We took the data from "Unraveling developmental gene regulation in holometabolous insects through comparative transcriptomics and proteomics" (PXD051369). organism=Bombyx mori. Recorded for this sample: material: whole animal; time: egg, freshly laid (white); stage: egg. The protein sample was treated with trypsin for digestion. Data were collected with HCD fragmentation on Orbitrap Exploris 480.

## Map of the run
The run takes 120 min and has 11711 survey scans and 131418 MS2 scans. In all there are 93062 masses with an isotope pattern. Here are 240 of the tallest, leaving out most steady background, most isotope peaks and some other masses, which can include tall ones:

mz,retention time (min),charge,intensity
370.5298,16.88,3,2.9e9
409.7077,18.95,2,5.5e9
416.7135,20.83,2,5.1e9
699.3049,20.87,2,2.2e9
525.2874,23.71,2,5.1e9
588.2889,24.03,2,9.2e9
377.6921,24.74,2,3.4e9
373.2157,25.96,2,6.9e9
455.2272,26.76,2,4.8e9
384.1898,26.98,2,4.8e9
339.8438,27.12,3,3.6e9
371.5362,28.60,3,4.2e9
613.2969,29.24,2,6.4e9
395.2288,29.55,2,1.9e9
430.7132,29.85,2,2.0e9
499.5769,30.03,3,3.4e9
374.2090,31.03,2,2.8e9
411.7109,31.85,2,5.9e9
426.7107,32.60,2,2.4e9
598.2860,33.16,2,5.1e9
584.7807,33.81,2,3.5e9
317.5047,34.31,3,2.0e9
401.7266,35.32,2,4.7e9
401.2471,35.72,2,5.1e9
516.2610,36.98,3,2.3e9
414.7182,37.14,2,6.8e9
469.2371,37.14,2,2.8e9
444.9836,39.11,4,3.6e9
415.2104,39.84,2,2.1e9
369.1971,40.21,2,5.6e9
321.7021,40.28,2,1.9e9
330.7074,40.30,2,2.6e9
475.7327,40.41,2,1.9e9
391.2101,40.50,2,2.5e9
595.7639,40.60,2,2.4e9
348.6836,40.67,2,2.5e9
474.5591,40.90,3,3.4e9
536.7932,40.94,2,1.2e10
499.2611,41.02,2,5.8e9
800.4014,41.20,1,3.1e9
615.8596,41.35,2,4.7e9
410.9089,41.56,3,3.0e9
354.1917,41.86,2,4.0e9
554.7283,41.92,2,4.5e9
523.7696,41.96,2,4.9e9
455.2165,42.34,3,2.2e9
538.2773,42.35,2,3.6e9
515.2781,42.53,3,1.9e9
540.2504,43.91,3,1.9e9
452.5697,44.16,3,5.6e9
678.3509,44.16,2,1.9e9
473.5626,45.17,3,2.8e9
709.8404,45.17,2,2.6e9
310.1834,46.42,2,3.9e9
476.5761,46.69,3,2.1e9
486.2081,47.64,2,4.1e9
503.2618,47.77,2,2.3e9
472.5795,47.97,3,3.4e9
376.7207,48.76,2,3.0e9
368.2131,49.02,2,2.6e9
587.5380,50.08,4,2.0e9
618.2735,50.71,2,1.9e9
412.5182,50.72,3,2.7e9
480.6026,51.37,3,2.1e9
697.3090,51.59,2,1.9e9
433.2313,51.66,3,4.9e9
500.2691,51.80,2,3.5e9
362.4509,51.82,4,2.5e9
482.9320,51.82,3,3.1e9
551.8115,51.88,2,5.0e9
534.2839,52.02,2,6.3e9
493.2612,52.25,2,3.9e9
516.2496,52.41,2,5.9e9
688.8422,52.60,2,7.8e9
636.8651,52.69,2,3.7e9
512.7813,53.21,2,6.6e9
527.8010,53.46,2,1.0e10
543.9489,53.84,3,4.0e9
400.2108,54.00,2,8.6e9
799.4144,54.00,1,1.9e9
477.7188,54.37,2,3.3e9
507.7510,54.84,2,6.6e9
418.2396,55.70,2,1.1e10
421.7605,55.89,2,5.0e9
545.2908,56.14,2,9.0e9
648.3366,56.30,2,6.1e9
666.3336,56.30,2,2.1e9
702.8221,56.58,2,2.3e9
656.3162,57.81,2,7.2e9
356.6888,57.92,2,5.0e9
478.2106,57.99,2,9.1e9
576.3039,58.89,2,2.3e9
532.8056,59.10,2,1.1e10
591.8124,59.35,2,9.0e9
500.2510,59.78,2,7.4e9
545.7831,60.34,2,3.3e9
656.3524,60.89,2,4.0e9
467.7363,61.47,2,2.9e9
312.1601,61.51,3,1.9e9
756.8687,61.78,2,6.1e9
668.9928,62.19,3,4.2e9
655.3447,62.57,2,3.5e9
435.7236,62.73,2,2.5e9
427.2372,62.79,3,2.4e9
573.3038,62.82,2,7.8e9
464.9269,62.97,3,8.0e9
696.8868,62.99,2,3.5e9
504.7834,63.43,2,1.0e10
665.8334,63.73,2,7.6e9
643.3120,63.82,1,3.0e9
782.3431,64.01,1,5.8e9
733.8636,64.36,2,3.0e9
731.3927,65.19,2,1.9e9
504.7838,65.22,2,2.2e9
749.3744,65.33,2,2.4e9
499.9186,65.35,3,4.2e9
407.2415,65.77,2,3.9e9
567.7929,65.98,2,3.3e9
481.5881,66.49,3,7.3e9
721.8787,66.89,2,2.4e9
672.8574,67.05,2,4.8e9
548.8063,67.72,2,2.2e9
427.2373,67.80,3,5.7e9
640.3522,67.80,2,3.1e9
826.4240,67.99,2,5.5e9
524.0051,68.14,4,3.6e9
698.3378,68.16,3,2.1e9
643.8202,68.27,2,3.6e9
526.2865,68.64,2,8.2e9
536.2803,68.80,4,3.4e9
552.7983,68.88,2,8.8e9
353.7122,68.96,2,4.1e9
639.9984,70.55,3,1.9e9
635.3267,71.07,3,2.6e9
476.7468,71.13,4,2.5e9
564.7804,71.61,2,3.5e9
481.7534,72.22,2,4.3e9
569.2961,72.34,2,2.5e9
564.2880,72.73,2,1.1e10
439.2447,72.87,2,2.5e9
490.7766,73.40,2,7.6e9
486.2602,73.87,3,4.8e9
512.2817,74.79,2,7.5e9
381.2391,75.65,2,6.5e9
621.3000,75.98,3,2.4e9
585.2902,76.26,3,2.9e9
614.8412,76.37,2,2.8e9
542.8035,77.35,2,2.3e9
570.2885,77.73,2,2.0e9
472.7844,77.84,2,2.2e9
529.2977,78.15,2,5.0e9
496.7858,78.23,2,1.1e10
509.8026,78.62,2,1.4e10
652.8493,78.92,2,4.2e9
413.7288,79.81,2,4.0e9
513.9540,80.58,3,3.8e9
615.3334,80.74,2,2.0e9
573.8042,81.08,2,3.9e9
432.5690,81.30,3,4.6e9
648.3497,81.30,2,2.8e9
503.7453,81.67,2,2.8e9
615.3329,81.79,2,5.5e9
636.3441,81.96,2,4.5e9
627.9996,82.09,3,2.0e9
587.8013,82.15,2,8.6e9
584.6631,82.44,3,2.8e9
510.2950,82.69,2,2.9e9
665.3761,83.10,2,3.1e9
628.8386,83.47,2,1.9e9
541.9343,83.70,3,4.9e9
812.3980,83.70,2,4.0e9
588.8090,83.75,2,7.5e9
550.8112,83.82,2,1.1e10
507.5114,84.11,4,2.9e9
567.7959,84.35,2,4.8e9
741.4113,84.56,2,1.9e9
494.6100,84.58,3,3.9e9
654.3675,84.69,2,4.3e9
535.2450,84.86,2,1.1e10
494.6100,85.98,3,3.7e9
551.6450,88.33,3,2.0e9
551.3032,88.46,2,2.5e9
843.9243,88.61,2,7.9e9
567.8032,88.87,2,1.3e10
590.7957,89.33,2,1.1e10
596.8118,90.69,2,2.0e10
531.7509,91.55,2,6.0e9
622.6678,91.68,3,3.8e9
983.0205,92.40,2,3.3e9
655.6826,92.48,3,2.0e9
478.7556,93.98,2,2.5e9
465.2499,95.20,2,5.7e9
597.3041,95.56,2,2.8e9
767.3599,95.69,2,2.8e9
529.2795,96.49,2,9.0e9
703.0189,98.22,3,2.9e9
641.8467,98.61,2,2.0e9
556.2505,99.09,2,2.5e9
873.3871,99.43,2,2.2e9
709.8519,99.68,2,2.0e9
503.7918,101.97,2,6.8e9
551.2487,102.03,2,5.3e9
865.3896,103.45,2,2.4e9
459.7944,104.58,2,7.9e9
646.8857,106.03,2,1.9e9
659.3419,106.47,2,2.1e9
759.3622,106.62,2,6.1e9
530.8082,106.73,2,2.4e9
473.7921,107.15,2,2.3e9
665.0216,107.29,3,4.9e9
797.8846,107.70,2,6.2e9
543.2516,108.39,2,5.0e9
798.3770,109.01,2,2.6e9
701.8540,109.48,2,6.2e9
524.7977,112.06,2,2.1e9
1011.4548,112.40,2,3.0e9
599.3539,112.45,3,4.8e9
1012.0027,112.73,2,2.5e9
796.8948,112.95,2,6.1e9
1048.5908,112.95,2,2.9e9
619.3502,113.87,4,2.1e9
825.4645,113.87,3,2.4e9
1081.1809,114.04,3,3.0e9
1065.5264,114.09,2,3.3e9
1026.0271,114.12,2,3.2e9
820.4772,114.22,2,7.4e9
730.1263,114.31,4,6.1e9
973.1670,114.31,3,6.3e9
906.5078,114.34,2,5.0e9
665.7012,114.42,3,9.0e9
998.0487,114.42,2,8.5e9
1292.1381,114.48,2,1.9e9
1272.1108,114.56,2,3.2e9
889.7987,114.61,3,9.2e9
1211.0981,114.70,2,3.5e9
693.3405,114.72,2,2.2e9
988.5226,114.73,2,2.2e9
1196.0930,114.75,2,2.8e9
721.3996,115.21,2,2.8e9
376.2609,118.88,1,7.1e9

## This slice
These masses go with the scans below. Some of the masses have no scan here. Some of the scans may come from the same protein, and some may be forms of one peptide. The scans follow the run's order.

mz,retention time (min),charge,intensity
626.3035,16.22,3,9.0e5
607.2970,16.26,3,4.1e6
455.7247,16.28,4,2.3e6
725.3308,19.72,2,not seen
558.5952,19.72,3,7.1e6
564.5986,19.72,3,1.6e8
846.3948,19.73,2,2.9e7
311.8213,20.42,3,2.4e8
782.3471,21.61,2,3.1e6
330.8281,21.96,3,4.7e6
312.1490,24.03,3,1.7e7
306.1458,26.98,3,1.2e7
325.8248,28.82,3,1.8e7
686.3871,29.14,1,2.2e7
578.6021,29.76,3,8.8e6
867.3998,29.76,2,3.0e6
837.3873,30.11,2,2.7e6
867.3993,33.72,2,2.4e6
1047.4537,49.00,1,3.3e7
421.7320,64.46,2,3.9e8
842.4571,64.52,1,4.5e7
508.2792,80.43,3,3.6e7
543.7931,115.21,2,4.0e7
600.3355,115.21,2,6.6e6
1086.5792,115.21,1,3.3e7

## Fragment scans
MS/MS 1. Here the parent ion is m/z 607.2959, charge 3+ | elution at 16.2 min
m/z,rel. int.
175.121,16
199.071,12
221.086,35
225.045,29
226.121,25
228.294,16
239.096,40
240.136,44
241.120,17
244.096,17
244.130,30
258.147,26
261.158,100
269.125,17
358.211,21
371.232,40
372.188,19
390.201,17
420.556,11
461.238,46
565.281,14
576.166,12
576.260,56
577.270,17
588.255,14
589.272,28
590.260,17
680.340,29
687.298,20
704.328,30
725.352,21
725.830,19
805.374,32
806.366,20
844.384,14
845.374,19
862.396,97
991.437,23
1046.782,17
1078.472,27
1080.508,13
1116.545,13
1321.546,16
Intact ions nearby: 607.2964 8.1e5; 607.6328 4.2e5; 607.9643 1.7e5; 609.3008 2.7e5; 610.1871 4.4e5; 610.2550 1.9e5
Ion assignments:
  261.158 y2 +NK
  390.201 y3 +E
  461.238 y4 +A
  704.328 y6 +QD
  805.374 y7 +T
  862.396 y8 +G
  991.437 y9 +E
  1078.472 y10 +S
  1321.546 y12 +DQ
  258.147 b2 +KE
  371.232 b3 +I
  244.130 y2-NH3
  372.188 y3-H2O
  687.298 y6-NH3
  844.384 y8-H2O
  845.374 y8-NH3
  240.136 b2-H2O
  241.120 b2-NH3
  244.096 internal DQ
Top hit: KEIKDQSEGTQDAENK
Probability: 99%
Protein: Heat shock protein 20.8 (Hsp20.8A, Q9GN07)

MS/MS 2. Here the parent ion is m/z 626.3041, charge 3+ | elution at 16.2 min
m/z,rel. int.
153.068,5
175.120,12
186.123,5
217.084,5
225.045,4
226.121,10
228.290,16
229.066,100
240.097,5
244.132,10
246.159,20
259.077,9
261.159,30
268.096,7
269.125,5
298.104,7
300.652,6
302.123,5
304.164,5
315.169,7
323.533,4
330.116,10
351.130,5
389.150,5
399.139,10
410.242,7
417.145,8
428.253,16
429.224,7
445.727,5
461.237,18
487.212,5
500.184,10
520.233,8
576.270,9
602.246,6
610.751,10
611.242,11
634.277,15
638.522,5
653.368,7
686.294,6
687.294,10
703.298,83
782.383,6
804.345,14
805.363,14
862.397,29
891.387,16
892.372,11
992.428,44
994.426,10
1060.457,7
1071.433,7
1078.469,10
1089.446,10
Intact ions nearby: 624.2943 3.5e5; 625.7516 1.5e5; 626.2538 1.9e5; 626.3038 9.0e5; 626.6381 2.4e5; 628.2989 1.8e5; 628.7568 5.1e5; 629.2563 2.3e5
Ion assignments:
  261.159 y2 +NK
  461.237 y4 +AE
  576.270 y5 +D
  805.363 y7 +TQ
  862.397 y8 +G
  1078.469 y10 +SE
  315.169 b2 +K[Carbamidomethyl]E
  428.253 b3 +I
  244.132 y2-NH3
  687.294 y6-NH3
  487.212 y9-H2O++
  1060.457 y10-H2O
  410.242 b3-H2O
  653.368 b5-H2O
Top hit: K[Carbamidomethyl]EIKDQSEGTQDAENK
Probability: 50%
Other candidates: [Carbamidomethyl]-KEIKDQSEGTQDAENK (confidence 40%)
The doubt is over which residue is modified.
Protein: Heat shock protein 20.8 (Hsp20.8A, Q9GN07)

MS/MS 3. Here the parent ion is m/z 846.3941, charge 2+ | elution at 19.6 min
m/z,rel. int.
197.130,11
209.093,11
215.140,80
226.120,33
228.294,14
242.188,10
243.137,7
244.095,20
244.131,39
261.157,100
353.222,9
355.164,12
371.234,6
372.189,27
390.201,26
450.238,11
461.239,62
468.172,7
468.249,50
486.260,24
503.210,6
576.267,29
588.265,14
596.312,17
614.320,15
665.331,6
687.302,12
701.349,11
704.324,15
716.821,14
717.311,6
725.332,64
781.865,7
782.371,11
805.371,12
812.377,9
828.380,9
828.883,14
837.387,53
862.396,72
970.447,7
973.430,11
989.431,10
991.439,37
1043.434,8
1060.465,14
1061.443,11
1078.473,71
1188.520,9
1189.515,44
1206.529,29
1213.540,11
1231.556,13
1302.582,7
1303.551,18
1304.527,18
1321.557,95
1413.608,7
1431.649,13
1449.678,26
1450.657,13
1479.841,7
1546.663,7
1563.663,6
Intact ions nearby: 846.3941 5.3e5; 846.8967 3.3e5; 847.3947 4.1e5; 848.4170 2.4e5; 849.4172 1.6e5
Against scan 1, this peptide measures about 128.09 Da lighter. Recurring here: scan 1's y3, y4, y6, y7, y8, y9, y10 and y12. Moved by the same mass: that scan's b3 to 243.137 (b2 here).
Ion assignments:
  261.157 y2 +NK
  390.201 y3 +E
  461.239 y4 +A
  576.267 y5 +D
  704.324 y6 +Q
  805.371 y7 +T
  862.396 y8 +G
  991.439 y9 +E
  1078.473 y10 +S
  1206.529 y11 +Q
  1321.557 y12 +D
  725.332 y13++ +K
  781.865 y14++ +I
  243.137 b2 +EI
  371.234 b3 +K
  486.260 b4 +D
  614.320 b5 +Q
  701.349 b6 +S
  1231.556 b11
  1302.582 b12 +A
  1431.649 b13 +E
  244.131 y2-NH3
  372.189 y3-H2O
  687.302 y6-NH3
  973.430 y9-H2O
  1060.465 y10-H2O
  1061.443 y10-NH3
  1188.520 y11-H2O
  1189.515 y11-NH3
  1303.551 y12-H2O
  1304.527 y12-NH3
  716.821 y13-NH3++
  353.222 b3-H2O
  468.249 b4-H2O
  596.312 b5-H2O
  812.377 b7-H2O
  970.447 b9-H2O
  1213.540 b11-H2O
  1413.608 b13-H2O
  215.140 a2
  837.387 precursor-H2O++
  242.188 internal IK
  244.095 internal DQ
  782.371 y14++ isotope
Top hit: EIKDQSEGTQDAENK
Probability: 99%
Protein: Heat shock protein 20.8 (Hsp20.8A, Q9GN07)

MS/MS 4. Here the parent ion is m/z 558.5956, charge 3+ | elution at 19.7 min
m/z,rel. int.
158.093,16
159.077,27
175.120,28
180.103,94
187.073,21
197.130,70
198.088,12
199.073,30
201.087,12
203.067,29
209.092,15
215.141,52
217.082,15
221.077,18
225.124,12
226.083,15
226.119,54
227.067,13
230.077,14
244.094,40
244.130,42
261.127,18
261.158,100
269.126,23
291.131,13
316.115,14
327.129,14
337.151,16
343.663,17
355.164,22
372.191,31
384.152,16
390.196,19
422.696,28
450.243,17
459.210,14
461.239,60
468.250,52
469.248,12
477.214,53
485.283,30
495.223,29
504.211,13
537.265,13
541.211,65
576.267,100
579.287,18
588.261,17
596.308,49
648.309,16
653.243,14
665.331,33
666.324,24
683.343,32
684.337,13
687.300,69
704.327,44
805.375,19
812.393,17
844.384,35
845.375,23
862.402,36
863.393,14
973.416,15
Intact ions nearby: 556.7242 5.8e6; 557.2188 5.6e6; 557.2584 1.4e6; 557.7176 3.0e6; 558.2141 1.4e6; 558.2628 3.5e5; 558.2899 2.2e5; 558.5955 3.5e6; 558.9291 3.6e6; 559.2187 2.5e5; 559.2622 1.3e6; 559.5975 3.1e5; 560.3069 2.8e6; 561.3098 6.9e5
Compared with scan 3, this peptide measures about 18.01 Da lighter. The peaks in common include that scan's y2, y4, y5, y6, y7 and y8. Shifted by that mass: that scan's b2 to 225.124, b4 to 468.250, b5 to 596.308, b6 to 683.343.
Ion assignments:
  261.158 y2 +NK
  461.239 y4 +AE
  576.267 y5 +D
  704.327 y6 +Q
  805.375 y7 +T
  862.402 y8 +G
  225.124 b2 +[Glu->pyro-Glu]-EI
  468.250 b4 +KD
  596.308 b5 +Q
  683.343 b6 +S
  812.393 b7 +E
  244.130 y2-NH3
  372.191 y3-H2O
  687.300 y6-NH3
  343.663 y6-H2O++
  844.384 y8-H2O
  845.375 y8-NH3
  422.696 y8-H2O++
  450.243 b4-H2O
  579.287 b5-NH3
  665.331 b6-H2O
  477.214 b9-NH3++
  197.130 a2
  159.077 internal GT
  187.073 internal EG
  199.073 internal SE-H2O
  201.087 internal AE
  217.082 internal SE
  244.094 internal DQ
  316.115 internal DAE
Top hit: [Glu->pyro-Glu]-EIKDQSEGTQDAENK
Probability: 75%
Protein: Heat shock protein 20.8 (Hsp20.8A, Q9GN07), if the peptide is right

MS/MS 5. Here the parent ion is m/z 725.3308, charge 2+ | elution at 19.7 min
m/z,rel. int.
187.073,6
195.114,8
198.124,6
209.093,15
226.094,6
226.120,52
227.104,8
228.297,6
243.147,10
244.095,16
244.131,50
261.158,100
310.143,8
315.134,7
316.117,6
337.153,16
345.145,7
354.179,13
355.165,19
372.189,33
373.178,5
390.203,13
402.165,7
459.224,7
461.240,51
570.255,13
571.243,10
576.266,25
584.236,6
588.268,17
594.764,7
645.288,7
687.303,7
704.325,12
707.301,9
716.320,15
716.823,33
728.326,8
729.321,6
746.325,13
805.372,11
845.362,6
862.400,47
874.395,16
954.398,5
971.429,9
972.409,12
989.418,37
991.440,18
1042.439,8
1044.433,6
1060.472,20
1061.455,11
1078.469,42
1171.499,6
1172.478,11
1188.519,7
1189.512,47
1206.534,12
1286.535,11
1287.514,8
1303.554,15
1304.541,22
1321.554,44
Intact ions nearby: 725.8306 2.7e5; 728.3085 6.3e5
Compared with scan 3, this peptide measures about 242.13 Da lighter. Recurring here: scan 3's y5, y6, y7, y8, y9, y10, y11 and y12. Shifted by that mass: that scan's b4 to 244.131 (b2 here), b5 to 372.189 (b3 here), b6 to 459.224 (b4 here), b11 to 989.418 (b9 here), b12 to 1060.472 (b10 here).
Ion assignments:
  261.158 y2 +NK
  390.203 y3 +E
  461.240 y4 +A
  576.266 y5 +D
  704.325 y6 +Q
  805.372 y7 +T
  862.400 y8 +G
  991.440 y9 +E
  1078.469 y10 +S
  1206.534 y11 +Q
  1321.554 y12 +D
  244.131 b2 +KD
  372.189 b3 +Q
  459.224 b4 +S
  588.268 b5 +E
  645.288 b6 +G
  746.325 b7 +T
  874.395 b8 +Q
  989.418 b9 +D
  1060.472 b10 +A
  1189.512 b11 +E
  1303.554 b12 +N
  243.147 y2-H2O
  373.178 y3-NH3
  687.303 y6-NH3
  845.362 y8-NH3
  1061.455 y10-NH3
  1188.519 y11-H2O
  594.764 y11-H2O++
  1304.541 y12-NH3
  226.120 b2-H2O
  227.104 b2-NH3
  354.179 b3-H2O
  355.165 b3-NH3
  570.255 b5-H2O
  571.243 b5-NH3
  728.326 b7-H2O
  729.321 b7-NH3
  971.429 b9-H2O
  972.409 b9-NH3
  1042.439 b10-H2O
  1171.499 b11-H2O
  1172.478 b11-NH3
  1286.535 b12-NH3
  716.320 precursor-H2O++
  716.823 precursor-NH3++
  187.073 internal EG
  244.095 internal DQ
  315.134 internal QDA
  316.117 internal DAE
  345.145 internal QSE
  402.165 internal QSEG
Top hit: KDQSEGTQDAENK
Probability: 99%
Protein: Heat shock protein 20.8 (Hsp20.8A, Q9GN07)

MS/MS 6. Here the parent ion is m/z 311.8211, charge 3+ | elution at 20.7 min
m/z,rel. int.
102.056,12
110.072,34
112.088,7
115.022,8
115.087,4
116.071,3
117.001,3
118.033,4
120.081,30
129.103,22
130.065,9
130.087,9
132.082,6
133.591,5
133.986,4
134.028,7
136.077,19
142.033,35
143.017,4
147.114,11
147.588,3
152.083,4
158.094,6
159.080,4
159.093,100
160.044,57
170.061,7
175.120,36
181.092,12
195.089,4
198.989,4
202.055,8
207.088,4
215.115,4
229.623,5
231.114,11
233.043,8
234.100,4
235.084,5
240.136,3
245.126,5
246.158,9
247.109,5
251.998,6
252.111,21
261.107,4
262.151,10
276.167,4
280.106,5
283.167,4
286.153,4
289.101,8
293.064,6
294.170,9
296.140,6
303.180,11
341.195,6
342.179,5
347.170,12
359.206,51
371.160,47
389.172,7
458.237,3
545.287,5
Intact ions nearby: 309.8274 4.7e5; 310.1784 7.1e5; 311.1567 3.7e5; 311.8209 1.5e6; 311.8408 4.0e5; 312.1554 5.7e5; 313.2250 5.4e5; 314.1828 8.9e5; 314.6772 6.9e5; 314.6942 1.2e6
Ion assignments:
  175.120 y1 +R
  262.151 y2 +S
  359.206 y3 +P
  545.287 y4 +W
  252.111 b2 +HN
  389.172 b3 +H
  195.089 b3++
  158.094 y1-NH3
  245.126 y2-NH3
  341.195 y3-H2O
  342.179 y3-NH3
  234.100 b2-H2O
  235.084 b2-NH3
  371.160 b3-H2O
  110.072 imm(H)
  112.088 imm(R-NH3)
  159.093 imm(W)
Top hit: HNHWPSR
Probability: 99%
Protein: Heat shock protein 20.8 (Hsp20.8A, Q9GN07)

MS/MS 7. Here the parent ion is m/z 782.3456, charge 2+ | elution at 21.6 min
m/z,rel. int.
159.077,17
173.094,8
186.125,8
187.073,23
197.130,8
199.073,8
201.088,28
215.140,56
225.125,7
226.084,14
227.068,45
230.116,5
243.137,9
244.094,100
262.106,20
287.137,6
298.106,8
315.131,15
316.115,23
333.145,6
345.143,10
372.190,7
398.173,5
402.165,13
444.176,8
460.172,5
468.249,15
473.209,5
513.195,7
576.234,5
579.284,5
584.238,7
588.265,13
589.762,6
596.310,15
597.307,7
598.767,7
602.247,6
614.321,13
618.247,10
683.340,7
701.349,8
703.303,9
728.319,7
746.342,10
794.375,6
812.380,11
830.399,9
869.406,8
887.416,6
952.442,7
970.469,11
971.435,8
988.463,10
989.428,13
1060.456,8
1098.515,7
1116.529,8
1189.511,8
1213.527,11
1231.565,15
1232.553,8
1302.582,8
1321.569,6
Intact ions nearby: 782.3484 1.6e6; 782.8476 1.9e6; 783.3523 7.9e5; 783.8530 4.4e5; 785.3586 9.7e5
Relative to scan 3, the neutral mass is about 128.10 Da lighter. Recurring here: scan 3's b2, b5, b6, b11 and b12. Moved by the same mass: that scan's y3 to 262.106 (y2 here), y4 to 333.145 (y3 here), y6 to 576.234 (y5 here).
Ion assignments:
  262.106 y2 +EN
  333.145 y3 +A
  576.234 y5 +QD
  1321.569 y12
  243.137 b2 +EI
  614.321 b5 +KDQ
  701.349 b6 +S
  830.399 b7 +E
  887.416 b8 +G
  988.463 b9 +T
  1116.529 b10 +Q
  1231.565 b11 +D
  1302.582 b12 +A
  244.094 y2-H2O
  315.131 y3-H2O
  316.115 y3-NH3
  225.125 b2-H2O
  468.249 b4-H2O
  596.310 b5-H2O
  683.340 b6-H2O
  812.380 b7-H2O
  869.406 b8-H2O
  970.469 b9-H2O
  971.435 b9-NH3
  1098.515 b10-H2O
  215.140 a2
  159.077 internal GT
  173.094 internal AE-CO
  187.073 internal EG
  201.088 internal AE
  230.116 internal TQ
  287.137 internal GTQ
  345.143 internal QSE
  372.190 internal KDQ
  402.165 internal QSEG
  444.176 internal QDAE
  460.172 internal DQSE
Top hit: EIKDQSEGTQDAEN
Probability: 99%
Protein: Heat shock protein 20.8 (Hsp20.8A, Q9GN07)

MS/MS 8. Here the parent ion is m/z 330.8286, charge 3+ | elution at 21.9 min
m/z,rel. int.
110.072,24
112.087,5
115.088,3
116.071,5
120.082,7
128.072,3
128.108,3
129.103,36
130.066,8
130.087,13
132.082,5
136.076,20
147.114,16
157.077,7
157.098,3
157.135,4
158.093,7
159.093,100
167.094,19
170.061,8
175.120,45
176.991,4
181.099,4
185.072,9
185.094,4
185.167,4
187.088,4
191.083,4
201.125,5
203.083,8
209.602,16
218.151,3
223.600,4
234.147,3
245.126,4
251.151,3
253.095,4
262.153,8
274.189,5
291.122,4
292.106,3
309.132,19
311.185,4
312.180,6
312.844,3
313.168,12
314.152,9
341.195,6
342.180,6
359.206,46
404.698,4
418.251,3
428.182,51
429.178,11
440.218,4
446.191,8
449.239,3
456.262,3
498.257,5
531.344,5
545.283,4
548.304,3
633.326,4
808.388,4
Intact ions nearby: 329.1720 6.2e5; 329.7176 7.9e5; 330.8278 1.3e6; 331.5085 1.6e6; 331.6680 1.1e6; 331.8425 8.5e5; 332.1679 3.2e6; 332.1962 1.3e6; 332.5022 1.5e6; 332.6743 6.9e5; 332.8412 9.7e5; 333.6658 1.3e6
Compared with scan 6, this peptide measures about 57.02 Da heavier. Recurring here: that scan's y1, y2, y3 and y4. Shifted by that mass, divided by the ion's charge: scan 6's b2 to 309.132, b3 to 446.191, b3++ to 223.600.
Ion assignments:
  175.120 y1 +R
  262.153 y2 +S
  359.206 y3 +P
  545.283 y4 +W
  309.132 b2 +H[Carbamidomethyl]N
  446.191 b3 +H
  223.600 b3++
  158.093 y1-NH3
  245.126 y2-NH3
  341.195 y3-H2O
  342.180 y3-NH3
  291.122 b2-H2O
  292.106 b2-NH3
  428.182 b3-H2O
  167.094 a1
  157.098 internal PS-CO
  185.094 internal PS
  110.072 imm(H)
  112.087 imm(R-NH3)
  159.093 imm(W)
Top hit: H[Carbamidomethyl]NHWPSR
Probability: 55%
Other candidates: [Carbamidomethyl]-HNHWPSR (confidence 15%)
The doubt is over which residue is modified.
Protein: Heat shock protein 20.8 (Hsp20.8A, Q9GN07), if the peptide is right

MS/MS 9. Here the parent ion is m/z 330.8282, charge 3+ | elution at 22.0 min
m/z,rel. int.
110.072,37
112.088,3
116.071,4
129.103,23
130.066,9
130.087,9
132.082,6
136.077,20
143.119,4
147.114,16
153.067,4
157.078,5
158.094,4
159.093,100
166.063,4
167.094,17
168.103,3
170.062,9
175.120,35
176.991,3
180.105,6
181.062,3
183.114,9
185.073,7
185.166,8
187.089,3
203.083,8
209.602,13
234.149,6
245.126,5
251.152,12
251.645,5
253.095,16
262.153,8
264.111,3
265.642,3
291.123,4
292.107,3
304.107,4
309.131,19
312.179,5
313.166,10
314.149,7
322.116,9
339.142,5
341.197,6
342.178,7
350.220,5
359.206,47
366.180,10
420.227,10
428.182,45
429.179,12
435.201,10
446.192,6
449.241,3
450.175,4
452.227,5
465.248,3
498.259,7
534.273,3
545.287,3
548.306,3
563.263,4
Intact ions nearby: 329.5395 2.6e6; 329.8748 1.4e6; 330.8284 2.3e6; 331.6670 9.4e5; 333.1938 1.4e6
Compared with scan 6, the neutral mass is about 57.02 Da heavier. Shared peaks include that scan's y1, y2, y3 and y4. Shifted by that mass: scan 6's b2 to 309.131, b3 to 446.192.
Ion assignments:
  175.120 y1 +R
  262.153 y2 +S
  359.206 y3 +P
  180.105 y3++
  545.287 y4 +W
  309.131 b2 +H[Carbamidomethyl]N
  446.192 b3 +H
  158.094 y1-NH3
  245.126 y2-NH3
  341.197 y3-H2O
  342.178 y3-NH3
  291.123 b2-H2O
  292.107 b2-NH3
  428.182 b3-H2O
  167.094 a1
  110.072 imm(H)
  112.088 imm(R-NH3)
  159.093 imm(W)
Top hit: H[Carbamidomethyl]NHWPSR
Probability: 60%
Other candidates: [Carbamidomethyl]-HNHWPSR (confidence 15%)
The doubt is over which residue is modified.
Protein: Heat shock protein 20.8 (Hsp20.8A, Q9GN07), if the peptide is right

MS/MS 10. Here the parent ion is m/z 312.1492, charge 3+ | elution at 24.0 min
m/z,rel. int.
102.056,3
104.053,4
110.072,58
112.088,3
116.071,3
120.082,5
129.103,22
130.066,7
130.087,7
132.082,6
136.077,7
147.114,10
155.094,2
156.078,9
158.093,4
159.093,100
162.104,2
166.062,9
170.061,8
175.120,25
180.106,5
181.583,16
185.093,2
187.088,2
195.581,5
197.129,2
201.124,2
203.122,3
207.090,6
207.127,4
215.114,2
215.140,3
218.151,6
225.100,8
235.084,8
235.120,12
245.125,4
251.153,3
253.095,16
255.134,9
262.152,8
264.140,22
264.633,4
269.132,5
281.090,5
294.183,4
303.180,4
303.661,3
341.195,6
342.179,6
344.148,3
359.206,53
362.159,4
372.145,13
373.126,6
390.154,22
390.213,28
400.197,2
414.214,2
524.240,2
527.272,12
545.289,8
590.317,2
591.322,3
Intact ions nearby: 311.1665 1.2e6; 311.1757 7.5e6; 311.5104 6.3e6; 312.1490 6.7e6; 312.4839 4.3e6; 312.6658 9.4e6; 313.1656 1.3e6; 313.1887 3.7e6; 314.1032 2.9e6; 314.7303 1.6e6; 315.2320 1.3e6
Compared with scan 6, this peptide measures about 0.98 Da heavier. Shared peaks include that scan's y1, y2, y3 and y4. Moved by the same mass, divided by the ion's charge: scan 6's b2 to 253.095, b3 to 390.154, b3++ to 195.581.
Ion assignments:
  175.120 y1 +R
  262.152 y2 +S
  359.206 y3 +P
  180.106 y3++
  545.289 y4 +W
  253.095 b2 +HN[Deamidated]
  390.154 b3 +H
  195.581 b3++
  158.093 y1-NH3
  245.125 y2-NH3
  341.195 y3-H2O
  342.179 y3-NH3
  527.272 y4-H2O
  264.140 y4-H2O++
  264.633 y4-NH3++
  235.084 b2-H2O
  372.145 b3-H2O
  373.126 b3-NH3
  225.100 a2
  362.159 a3
  185.093 internal PS
  110.072 imm(H)
  112.088 imm(R-NH3)
  159.093 imm(W)
Top hit: HN[Deamidated]HWPSR
Probability: 98%
Protein: Heat shock protein 20.8 (Hsp20.8A, Q9GN07)

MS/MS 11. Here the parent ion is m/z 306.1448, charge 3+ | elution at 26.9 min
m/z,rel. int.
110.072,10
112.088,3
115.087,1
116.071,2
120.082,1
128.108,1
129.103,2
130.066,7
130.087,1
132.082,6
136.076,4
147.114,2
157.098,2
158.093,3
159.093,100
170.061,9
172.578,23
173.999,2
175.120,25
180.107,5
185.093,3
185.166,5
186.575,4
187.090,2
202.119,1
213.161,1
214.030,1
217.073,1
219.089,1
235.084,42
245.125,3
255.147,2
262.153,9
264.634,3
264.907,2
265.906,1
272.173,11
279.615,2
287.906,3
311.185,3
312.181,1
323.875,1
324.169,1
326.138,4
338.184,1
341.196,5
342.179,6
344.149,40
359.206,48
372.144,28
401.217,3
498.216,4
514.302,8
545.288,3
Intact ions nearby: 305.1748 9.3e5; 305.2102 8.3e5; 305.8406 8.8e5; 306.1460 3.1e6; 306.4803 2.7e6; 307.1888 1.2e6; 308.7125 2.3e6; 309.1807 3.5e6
Compared with scan 6, this peptide measures about 17.03 Da lighter. Shared peaks include scan 6's y1, y2, y3 and y4. Moved by the same mass, divided by the ion's charge: scan 6's b2 to 235.084, b3 to 372.144, b3++ to 186.575.
Ion assignments:
  175.120 y1 +R
  262.153 y2 +S
  359.206 y3 +P
  180.107 y3++
  545.288 y4 +W
  235.084 b2 +HN[Ammonia-loss]
  372.144 b3 +H
  186.575 b3++
  279.615 b4++ +W
  158.093 y1-NH3
  245.125 y2-NH3
  341.196 y3-H2O
  342.179 y3-NH3
  264.634 y4-NH3++
  217.073 b2-H2O
  344.149 a3
  157.098 internal PS-CO
  185.093 internal PS
  110.072 imm(H)
  112.088 imm(R-NH3)
  159.093 imm(W)
Top hit: HN[Ammonia-loss]HWPSR
Probability: 70%
Protein: Heat shock protein 20.8 (Hsp20.8A, Q9GN07), if the peptide is right

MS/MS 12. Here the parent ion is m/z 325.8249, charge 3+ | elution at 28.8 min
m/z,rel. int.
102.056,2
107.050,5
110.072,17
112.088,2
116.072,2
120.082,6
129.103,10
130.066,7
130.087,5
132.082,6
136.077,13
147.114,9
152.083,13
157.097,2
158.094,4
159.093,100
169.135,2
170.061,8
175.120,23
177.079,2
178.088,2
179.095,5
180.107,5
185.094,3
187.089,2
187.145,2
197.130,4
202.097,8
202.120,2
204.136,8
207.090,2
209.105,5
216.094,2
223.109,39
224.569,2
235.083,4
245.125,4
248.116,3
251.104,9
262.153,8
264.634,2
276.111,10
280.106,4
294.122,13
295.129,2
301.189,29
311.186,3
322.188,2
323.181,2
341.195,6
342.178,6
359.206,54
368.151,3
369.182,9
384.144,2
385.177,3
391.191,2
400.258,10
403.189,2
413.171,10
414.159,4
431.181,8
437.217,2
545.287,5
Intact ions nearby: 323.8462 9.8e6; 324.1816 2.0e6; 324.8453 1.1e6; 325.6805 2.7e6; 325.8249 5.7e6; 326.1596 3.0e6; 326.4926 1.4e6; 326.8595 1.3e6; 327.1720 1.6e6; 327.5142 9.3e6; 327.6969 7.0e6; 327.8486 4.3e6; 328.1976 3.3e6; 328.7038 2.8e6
Compared with scan 6, the neutral mass is about 42.01 Da heavier. Shared peaks include scan 6's y1, y2, y3 and y4. Moved by the same mass, divided by the ion's charge: that scan's b2 to 294.122, b3 to 431.181, b3++ to 216.094.
Ion assignments:
  175.120 y1 +R
  262.153 y2 +S
  359.206 y3 +P
  180.107 y3++
  545.287 y4 +W
  294.122 b2 +[Acetyl]-HN
  431.181 b3 +H
  216.094 b3++
  158.094 y1-NH3
  245.125 y2-NH3
  341.195 y3-H2O
  342.178 y3-NH3
  264.634 y4-NH3++
  276.111 b2-H2O
  413.171 b3-H2O
  414.159 b3-NH3
  207.090 b3-H2O++
  152.083 a1
  403.189 a3
  157.097 internal PS-CO
  185.094 internal PS
  110.072 imm(H)
  112.088 imm(R-NH3)
  159.093 imm(W)
Top hit: [Acetyl]-HNHWPSR
Probability: 80%
Protein: Heat shock protein 20.8 (Hsp20.8A, Q9GN07), if the peptide is right

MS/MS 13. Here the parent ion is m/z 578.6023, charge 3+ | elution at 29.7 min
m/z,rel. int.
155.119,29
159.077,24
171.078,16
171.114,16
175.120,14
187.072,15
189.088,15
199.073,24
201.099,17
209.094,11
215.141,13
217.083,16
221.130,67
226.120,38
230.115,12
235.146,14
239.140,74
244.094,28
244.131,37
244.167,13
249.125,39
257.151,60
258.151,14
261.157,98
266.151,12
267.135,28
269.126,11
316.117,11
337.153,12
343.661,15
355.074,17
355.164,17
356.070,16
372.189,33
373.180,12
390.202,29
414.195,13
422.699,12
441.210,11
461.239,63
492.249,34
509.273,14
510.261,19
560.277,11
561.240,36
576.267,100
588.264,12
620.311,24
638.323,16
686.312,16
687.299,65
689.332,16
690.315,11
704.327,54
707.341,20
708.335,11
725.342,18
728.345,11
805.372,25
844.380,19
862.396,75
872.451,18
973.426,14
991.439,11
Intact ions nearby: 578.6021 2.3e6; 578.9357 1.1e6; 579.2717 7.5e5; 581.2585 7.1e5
Compared with scan 3, the neutral mass is about 42.01 Da heavier. Shared peaks include that scan's y2, y3, y4, y5, y6, y7, y8 and y9.
Ion assignments:
  261.157 y2 +NK
  390.202 y3 +E
  461.239 y4 +A
  576.267 y5 +D
  704.327 y6 +Q
  805.372 y7 +T
  862.396 y8 +G
  991.439 y9 +E
  372.189 b6++
  244.131 y2-NH3
  686.312 y6-H2O
  687.299 y6-NH3
  343.661 y6-H2O++
  844.380 y8-H2O
  422.699 y8-H2O++
  973.426 y9-H2O
  267.135 b2-H2O
  510.261 b4-H2O
  638.323 b5-H2O
  257.151 a2
  159.077 internal GT
  187.072 internal EG
  189.088 internal SE-CO
  199.073 internal SE-H2O
  217.083 internal SE
  230.115 internal TQ
  244.094 internal DQ
  316.117 internal DAE
Top hit: [Acetyl]-EIKDQSEGTQDAENK
Probability: 70%
Other candidates: EIK[Acetyl]DQSEGTQDAENK (confidence 20%)
The doubt is over which residue is modified.
Protein: Heat shock protein 20.8 (Hsp20.8A, Q9GN07)

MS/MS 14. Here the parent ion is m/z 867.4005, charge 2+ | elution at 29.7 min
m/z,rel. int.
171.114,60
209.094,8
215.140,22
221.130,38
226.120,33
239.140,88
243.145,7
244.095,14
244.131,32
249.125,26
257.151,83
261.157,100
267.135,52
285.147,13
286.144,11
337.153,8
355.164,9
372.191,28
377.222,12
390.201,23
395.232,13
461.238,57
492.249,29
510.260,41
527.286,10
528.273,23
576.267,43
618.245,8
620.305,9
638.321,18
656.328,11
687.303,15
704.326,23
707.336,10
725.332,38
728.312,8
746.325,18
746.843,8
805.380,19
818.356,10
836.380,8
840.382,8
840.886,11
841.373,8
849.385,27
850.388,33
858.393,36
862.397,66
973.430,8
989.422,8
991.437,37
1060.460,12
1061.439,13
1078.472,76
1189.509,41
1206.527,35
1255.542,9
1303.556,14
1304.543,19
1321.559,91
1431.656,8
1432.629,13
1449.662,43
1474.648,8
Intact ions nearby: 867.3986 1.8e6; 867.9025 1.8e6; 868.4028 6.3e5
Against scan 3, this peptide measures about 42.01 Da heavier. Recurring here: scan 3's y6, y7, y8, y9, y10, y11, y12 and y13++. Shifted by that mass: that scan's b2 to 285.147, b4 to 528.273, b5 to 656.328.
Ion assignments:
  261.157 y2 +NK
  390.201 y3 +E
  461.238 y4 +A
  576.267 y5 +D
  704.326 y6 +Q
  805.380 y7 +T
  862.397 y8 +G
  991.437 y9 +E
  1078.472 y10 +S
  1206.527 y11 +Q
  1321.559 y12 +D
  1449.662 y13 +K
  725.332 y13++
  285.147 b2 +[Acetyl]-EI
  528.273 b4 +KD
  656.328 b5 +Q
  243.145 y2-H2O
  244.131 y2-NH3
  372.191 y3-H2O
  687.303 y6-NH3
  973.430 y9-H2O
  1060.460 y10-H2O
  1061.439 y10-NH3
  1189.509 y11-NH3
  1303.556 y12-H2O
  1304.543 y12-NH3
  1431.656 y13-H2O
  1432.629 y13-NH3
  267.135 b2-H2O
  395.232 b3-H2O
  510.260 b4-H2O
  638.321 b5-H2O
  1255.542 b11-H2O
  257.151 a2
  858.393 precursor-H2O++
  244.095 internal DQ
Top hit: [Acetyl]-EIKDQSEGTQDAENK
Probability: 85%
Protein: Heat shock protein 20.8 (Hsp20.8A, Q9GN07)

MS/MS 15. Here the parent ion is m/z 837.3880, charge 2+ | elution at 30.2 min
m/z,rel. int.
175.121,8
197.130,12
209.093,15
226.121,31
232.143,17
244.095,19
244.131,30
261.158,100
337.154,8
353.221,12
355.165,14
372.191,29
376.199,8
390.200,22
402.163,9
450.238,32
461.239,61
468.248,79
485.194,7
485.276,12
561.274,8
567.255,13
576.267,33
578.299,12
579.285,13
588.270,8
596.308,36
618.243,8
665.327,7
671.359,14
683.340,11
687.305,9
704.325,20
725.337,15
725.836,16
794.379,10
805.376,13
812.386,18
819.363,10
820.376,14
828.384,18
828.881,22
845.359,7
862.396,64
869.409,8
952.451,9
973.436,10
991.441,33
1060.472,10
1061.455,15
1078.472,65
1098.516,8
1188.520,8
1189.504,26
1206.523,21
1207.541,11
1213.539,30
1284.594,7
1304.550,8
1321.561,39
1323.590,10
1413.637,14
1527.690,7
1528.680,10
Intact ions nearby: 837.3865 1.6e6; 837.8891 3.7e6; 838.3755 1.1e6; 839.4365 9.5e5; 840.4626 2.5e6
Against scan 3, this peptide measures about 18.01 Da lighter. Shared peaks include scan 3's y6, y7, y8, y9, y10, y11, y12 and y13++. Moved by the same mass: that scan's b3 to 353.221, b4 to 468.248, b5 to 596.308, b6 to 683.340, b11 to 1213.539.
Ion assignments:
  261.158 y2 +NK
  390.200 y3 +E
  461.239 y4 +A
  576.267 y5 +D
  704.325 y6 +Q
  805.376 y7 +T
  862.396 y8 +G
  991.441 y9 +E
  1078.472 y10 +S
  1206.523 y11 +Q
  1321.561 y12 +D
  725.337 y13++ +K
  353.221 b3 +[Glu->pyro-Glu]-EIK
  468.248 b4 +D
  596.308 b5 +Q
  683.340 b6 +S
  812.386 b7 +E
  869.409 b8 +G
  1098.516 b10 +TQ
  1213.539 b11 +D
  1413.637 b13 +AE
  244.131 y2-NH3
  372.191 y3-H2O
  687.305 y6-NH3
  973.436 y9-H2O
  1060.472 y10-H2O
  1061.455 y10-NH3
  1188.520 y11-H2O
  1189.504 y11-NH3
  450.238 b4-H2O
  578.299 b5-H2O
  579.285 b5-NH3
  665.327 b6-H2O
  794.379 b7-H2O
  952.451 b9-H2O
  197.130 a2
  828.384 precursor-H2O++
  828.881 precursor-NH3++
  244.095 internal DQ
  402.163 internal QSEG
  485.276 internal IKDQ
  725.836 y13++ isotope
Top hit: [Glu->pyro-Glu]-EIKDQSEGTQDAENK
Probability: 75%
Protein: Heat shock protein 20.8 (Hsp20.8A, Q9GN07), if the peptide is right

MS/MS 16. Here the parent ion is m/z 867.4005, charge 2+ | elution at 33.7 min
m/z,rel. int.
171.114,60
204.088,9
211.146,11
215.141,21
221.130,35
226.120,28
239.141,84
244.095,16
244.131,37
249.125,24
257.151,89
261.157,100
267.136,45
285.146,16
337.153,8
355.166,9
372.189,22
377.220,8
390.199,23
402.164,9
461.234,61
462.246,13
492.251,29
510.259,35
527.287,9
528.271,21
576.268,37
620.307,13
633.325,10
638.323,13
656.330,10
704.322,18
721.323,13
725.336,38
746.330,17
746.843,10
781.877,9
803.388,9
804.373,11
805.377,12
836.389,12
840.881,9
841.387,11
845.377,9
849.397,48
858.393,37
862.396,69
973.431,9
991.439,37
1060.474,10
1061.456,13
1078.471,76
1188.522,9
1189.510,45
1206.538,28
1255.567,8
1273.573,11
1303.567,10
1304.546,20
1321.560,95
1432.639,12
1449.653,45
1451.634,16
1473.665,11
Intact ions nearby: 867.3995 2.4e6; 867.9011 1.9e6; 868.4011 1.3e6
The same precursor as scan 14, but 4 min later. Recurring here: scan 14's y7, y8, y9, y10, y11, y12, y13 and y13++.
Ion assignments:
  261.157 y2 +NK
  390.199 y3 +E
  461.234 y4 +A
  576.268 y5 +D
  704.322 y6 +Q
  805.377 y7 +T
  862.396 y8 +G
  991.439 y9 +E
  1078.471 y10 +S
  1206.538 y11 +Q
  1321.560 y12 +D
  1449.653 y13 +K
  725.336 y13++
  781.877 y14++ +I
  285.146 b2 +[Acetyl]-EI
  528.271 b4 +KD
  656.330 b5 +Q
  1273.573 b11
  1473.665 b13 +AE
  244.131 y2-NH3
  372.189 y3-H2O
  845.377 y8-NH3
  973.431 y9-H2O
  1060.474 y10-H2O
  1061.456 y10-NH3
  1188.522 y11-H2O
  1189.510 y11-NH3
  1303.567 y12-H2O
  1304.546 y12-NH3
  1432.639 y13-NH3
  267.136 b2-H2O
  510.259 b4-H2O
  638.323 b5-H2O
  1255.567 b11-H2O
  257.151 a2
  858.393 precursor-H2O++
  244.095 internal DQ
  402.164 internal QSEG
Top hit: [Acetyl]-EIKDQSEGTQDAENK
Probability: 85%
Protein: Heat shock protein 20.8 (Hsp20.8A, Q9GN07)

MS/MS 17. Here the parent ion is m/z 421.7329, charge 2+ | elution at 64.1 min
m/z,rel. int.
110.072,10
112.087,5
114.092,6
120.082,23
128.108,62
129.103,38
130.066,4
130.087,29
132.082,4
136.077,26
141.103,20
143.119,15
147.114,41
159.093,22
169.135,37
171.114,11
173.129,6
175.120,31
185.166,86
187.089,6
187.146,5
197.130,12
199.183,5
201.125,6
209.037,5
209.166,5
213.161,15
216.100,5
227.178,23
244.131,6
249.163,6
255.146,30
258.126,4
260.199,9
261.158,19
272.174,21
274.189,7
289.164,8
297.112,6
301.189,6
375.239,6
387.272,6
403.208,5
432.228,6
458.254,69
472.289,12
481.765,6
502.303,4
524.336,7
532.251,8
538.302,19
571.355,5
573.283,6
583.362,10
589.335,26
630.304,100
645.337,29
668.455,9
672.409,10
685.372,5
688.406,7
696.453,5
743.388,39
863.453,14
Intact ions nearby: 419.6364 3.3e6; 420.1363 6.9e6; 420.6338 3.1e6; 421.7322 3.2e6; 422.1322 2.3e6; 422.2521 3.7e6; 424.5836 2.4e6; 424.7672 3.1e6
Ion assignments:
  175.120 y1 +R
  272.174 y2 +P
  458.254 y3 +W
  573.283 y4 +D
  630.304 y5 +G
  743.388 y6 +L
  213.161 b2 +VL
  255.146 y2-NH3
  185.166 a2
  112.087 imm(R-NH3)
  159.093 imm(W)
Top hit: VLGDWPR
Probability: 99%
Protein: Heat shock protein 20.8 (Hsp20.8A, Q9GN07)

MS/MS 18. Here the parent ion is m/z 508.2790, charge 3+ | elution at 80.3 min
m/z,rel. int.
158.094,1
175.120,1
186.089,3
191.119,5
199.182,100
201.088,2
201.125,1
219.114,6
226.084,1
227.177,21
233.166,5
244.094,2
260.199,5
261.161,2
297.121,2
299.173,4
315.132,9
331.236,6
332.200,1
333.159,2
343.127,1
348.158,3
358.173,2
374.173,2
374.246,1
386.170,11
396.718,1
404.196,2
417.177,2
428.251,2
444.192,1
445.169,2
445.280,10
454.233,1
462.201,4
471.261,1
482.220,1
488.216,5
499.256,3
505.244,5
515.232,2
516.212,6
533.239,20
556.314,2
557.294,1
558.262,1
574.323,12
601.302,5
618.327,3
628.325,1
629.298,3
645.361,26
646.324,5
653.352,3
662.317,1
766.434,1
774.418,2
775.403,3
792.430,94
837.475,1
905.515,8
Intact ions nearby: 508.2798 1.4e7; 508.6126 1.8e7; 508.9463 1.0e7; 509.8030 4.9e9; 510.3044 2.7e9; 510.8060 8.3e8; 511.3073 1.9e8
Ion assignments: none made
Top hit: none found

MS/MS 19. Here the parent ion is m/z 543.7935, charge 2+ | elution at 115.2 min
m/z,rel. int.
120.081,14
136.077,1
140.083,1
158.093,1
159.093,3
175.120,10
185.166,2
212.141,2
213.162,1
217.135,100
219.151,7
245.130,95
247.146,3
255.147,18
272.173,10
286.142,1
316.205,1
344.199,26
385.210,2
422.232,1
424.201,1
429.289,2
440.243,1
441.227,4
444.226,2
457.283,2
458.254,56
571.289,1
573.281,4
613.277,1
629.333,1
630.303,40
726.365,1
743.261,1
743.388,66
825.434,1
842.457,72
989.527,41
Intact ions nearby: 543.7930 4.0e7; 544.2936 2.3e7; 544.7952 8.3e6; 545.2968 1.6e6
Relative to scan 17, this peptide measures about 244.12 Da heavier. Shared peaks include scan 17's y1, y2, y3, y4, y5 and y6. Moved by the same mass: scan 17's b2 to 457.283 (b4 here).
Ion assignments:
  175.120 y1 +R
  272.173 y2 +P
  458.254 y3 +W
  573.281 y4 +D
  630.303 y5 +G
  743.388 y6 +L
  842.457 y7 +V
  989.527 y8 +F
  245.130 b2 +PF
  344.199 b3 +V
  457.283 b4 +L
  629.333 b6 +GD
  158.093 y1-NH3
  255.147 y2-NH3
  440.243 y3-H2O
  441.227 y3-NH3
  613.277 y5-NH3
  726.365 y6-NH3
  825.434 y7-NH3
  217.135 a2
  316.205 a3
  429.289 a4
  185.166 internal VL-CO
  213.162 internal VL
  219.151 internal FV-CO
  247.146 internal FV
  286.142 internal LGD
  385.210 internal VLGD
  120.081 imm(F)
  159.093 imm(W)
Top hit: PFVLGDWPR
Probability: 99%
Protein: Heat shock protein 20.8 (Hsp20.8A, Q9GN07)

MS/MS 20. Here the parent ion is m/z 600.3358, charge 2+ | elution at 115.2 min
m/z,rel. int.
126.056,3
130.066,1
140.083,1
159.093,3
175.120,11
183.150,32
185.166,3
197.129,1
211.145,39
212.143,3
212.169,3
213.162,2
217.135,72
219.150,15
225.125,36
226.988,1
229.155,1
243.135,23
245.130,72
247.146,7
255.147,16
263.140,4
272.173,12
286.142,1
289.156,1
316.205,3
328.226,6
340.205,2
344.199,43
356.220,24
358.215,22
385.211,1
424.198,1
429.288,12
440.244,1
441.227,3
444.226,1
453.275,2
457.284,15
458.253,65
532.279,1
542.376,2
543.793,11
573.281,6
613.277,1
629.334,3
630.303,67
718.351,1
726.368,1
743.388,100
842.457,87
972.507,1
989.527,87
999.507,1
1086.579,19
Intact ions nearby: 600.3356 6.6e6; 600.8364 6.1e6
Against scan 19, the neutral mass is about 113.08 Da heavier. The two peak together, so the shorter may have broken off the longer in the ion source. Recurring here: scan 19's y1, y2, y3, y4, y5, y6, y7 and y8. Moved by the same mass: scan 19's b2 to 358.215 (b3 here), b3 to 457.284 (b4 here).
Ion assignments:
  175.120 y1 +R
  272.173 y2 +P
  458.253 y3 +W
  573.281 y4 +D
  630.303 y5 +G
  743.388 y6 +L
  842.457 y7 +V
  989.527 y8 +F
  1086.579 y9 +P
  543.793 y9++
  211.145 b2 +LP
  358.215 b3 +F
  457.284 b4 +V
  255.147 y2-NH3
  440.244 y3-H2O
  441.227 y3-NH3
  613.277 y5-NH3
  726.368 y6-NH3
  972.507 y8-NH3
  340.205 b3-H2O
  183.150 a2
  429.288 a4
  185.166 internal VL-CO
  213.162 internal VL
  217.135 internal PF-CO
  219.150 internal FV-CO
  245.130 internal PF
  247.146 internal FV
  286.142 internal LGD
  344.199 internal PFV
  385.211 internal VLGD
  629.334 internal PFVLGD
  159.093 imm(W)
Top hit: LPFVLGDWPR
Probability: 99%
Protein: Heat shock protein 20.8 (Hsp20.8A, Q9GN07)

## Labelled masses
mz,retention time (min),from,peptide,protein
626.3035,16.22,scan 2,K[Carbamidomethyl]EIKDQSEGTQDAENK (site uncertain),Hsp20.8A
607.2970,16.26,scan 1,KEIKDQSEGTQDAENK,Hsp20.8A
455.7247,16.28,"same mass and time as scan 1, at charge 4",KEIKDQSEGTQDAENK,Hsp20.8A
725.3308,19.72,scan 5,KDQSEGTQDAENK,Hsp20.8A
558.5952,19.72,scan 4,[Glu->pyro-Glu]-EIKDQSEGTQDAENK (uncertain),"Hsp20.8A, if the peptide is right"
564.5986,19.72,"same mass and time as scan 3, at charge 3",EIKDQSEGTQDAENK,Hsp20.8A
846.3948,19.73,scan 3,EIKDQSEGTQDAENK,Hsp20.8A
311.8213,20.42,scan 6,HNHWPSR,Hsp20.8A
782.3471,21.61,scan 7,EIKDQSEGTQDAEN,Hsp20.8A
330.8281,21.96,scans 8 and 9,H[Carbamidomethyl]NHWPSR (uncertain),"Hsp20.8A, if the peptide is right"
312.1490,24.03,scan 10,HN[Deamidated]HWPSR,Hsp20.8A
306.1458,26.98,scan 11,HN[Ammonia-loss]HWPSR (uncertain),"Hsp20.8A, if the peptide is right"
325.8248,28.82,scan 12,[Acetyl]-HNHWPSR (uncertain),"Hsp20.8A, if the peptide is right"
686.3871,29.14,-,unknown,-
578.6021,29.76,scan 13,[Acetyl]-EIKDQSEGTQDAENK (site uncertain),Hsp20.8A
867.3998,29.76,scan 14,[Acetyl]-EIKDQSEGTQDAENK,Hsp20.8A
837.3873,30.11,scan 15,[Glu->pyro-Glu]-EIKDQSEGTQDAENK (uncertain),"Hsp20.8A, if the peptide is right"
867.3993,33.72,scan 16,[Acetyl]-EIKDQSEGTQDAENK,Hsp20.8A
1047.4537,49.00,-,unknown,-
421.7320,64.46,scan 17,VLGDWPR,Hsp20.8A
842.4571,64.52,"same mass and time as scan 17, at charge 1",VLGDWPR,Hsp20.8A
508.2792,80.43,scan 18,unknown,-
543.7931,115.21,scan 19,PFVLGDWPR,Hsp20.8A
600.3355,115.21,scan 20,LPFVLGDWPR,Hsp20.8A
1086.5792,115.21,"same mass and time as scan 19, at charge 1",PFVLGDWPR,Hsp20.8A

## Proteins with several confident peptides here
- Scans 1, 2, 3, 5, 6, 7, 10, 13, 14, 16, 17, 19 and 20: 8 peptides of Heat shock protein 20.8 (Hsp20.8A, Q9GN07). These scans cover residues 4-13, 16-22 and 171-186 of its 186 residues. Scans 4, 8, 9, 11, 12 and 15 may belong here too.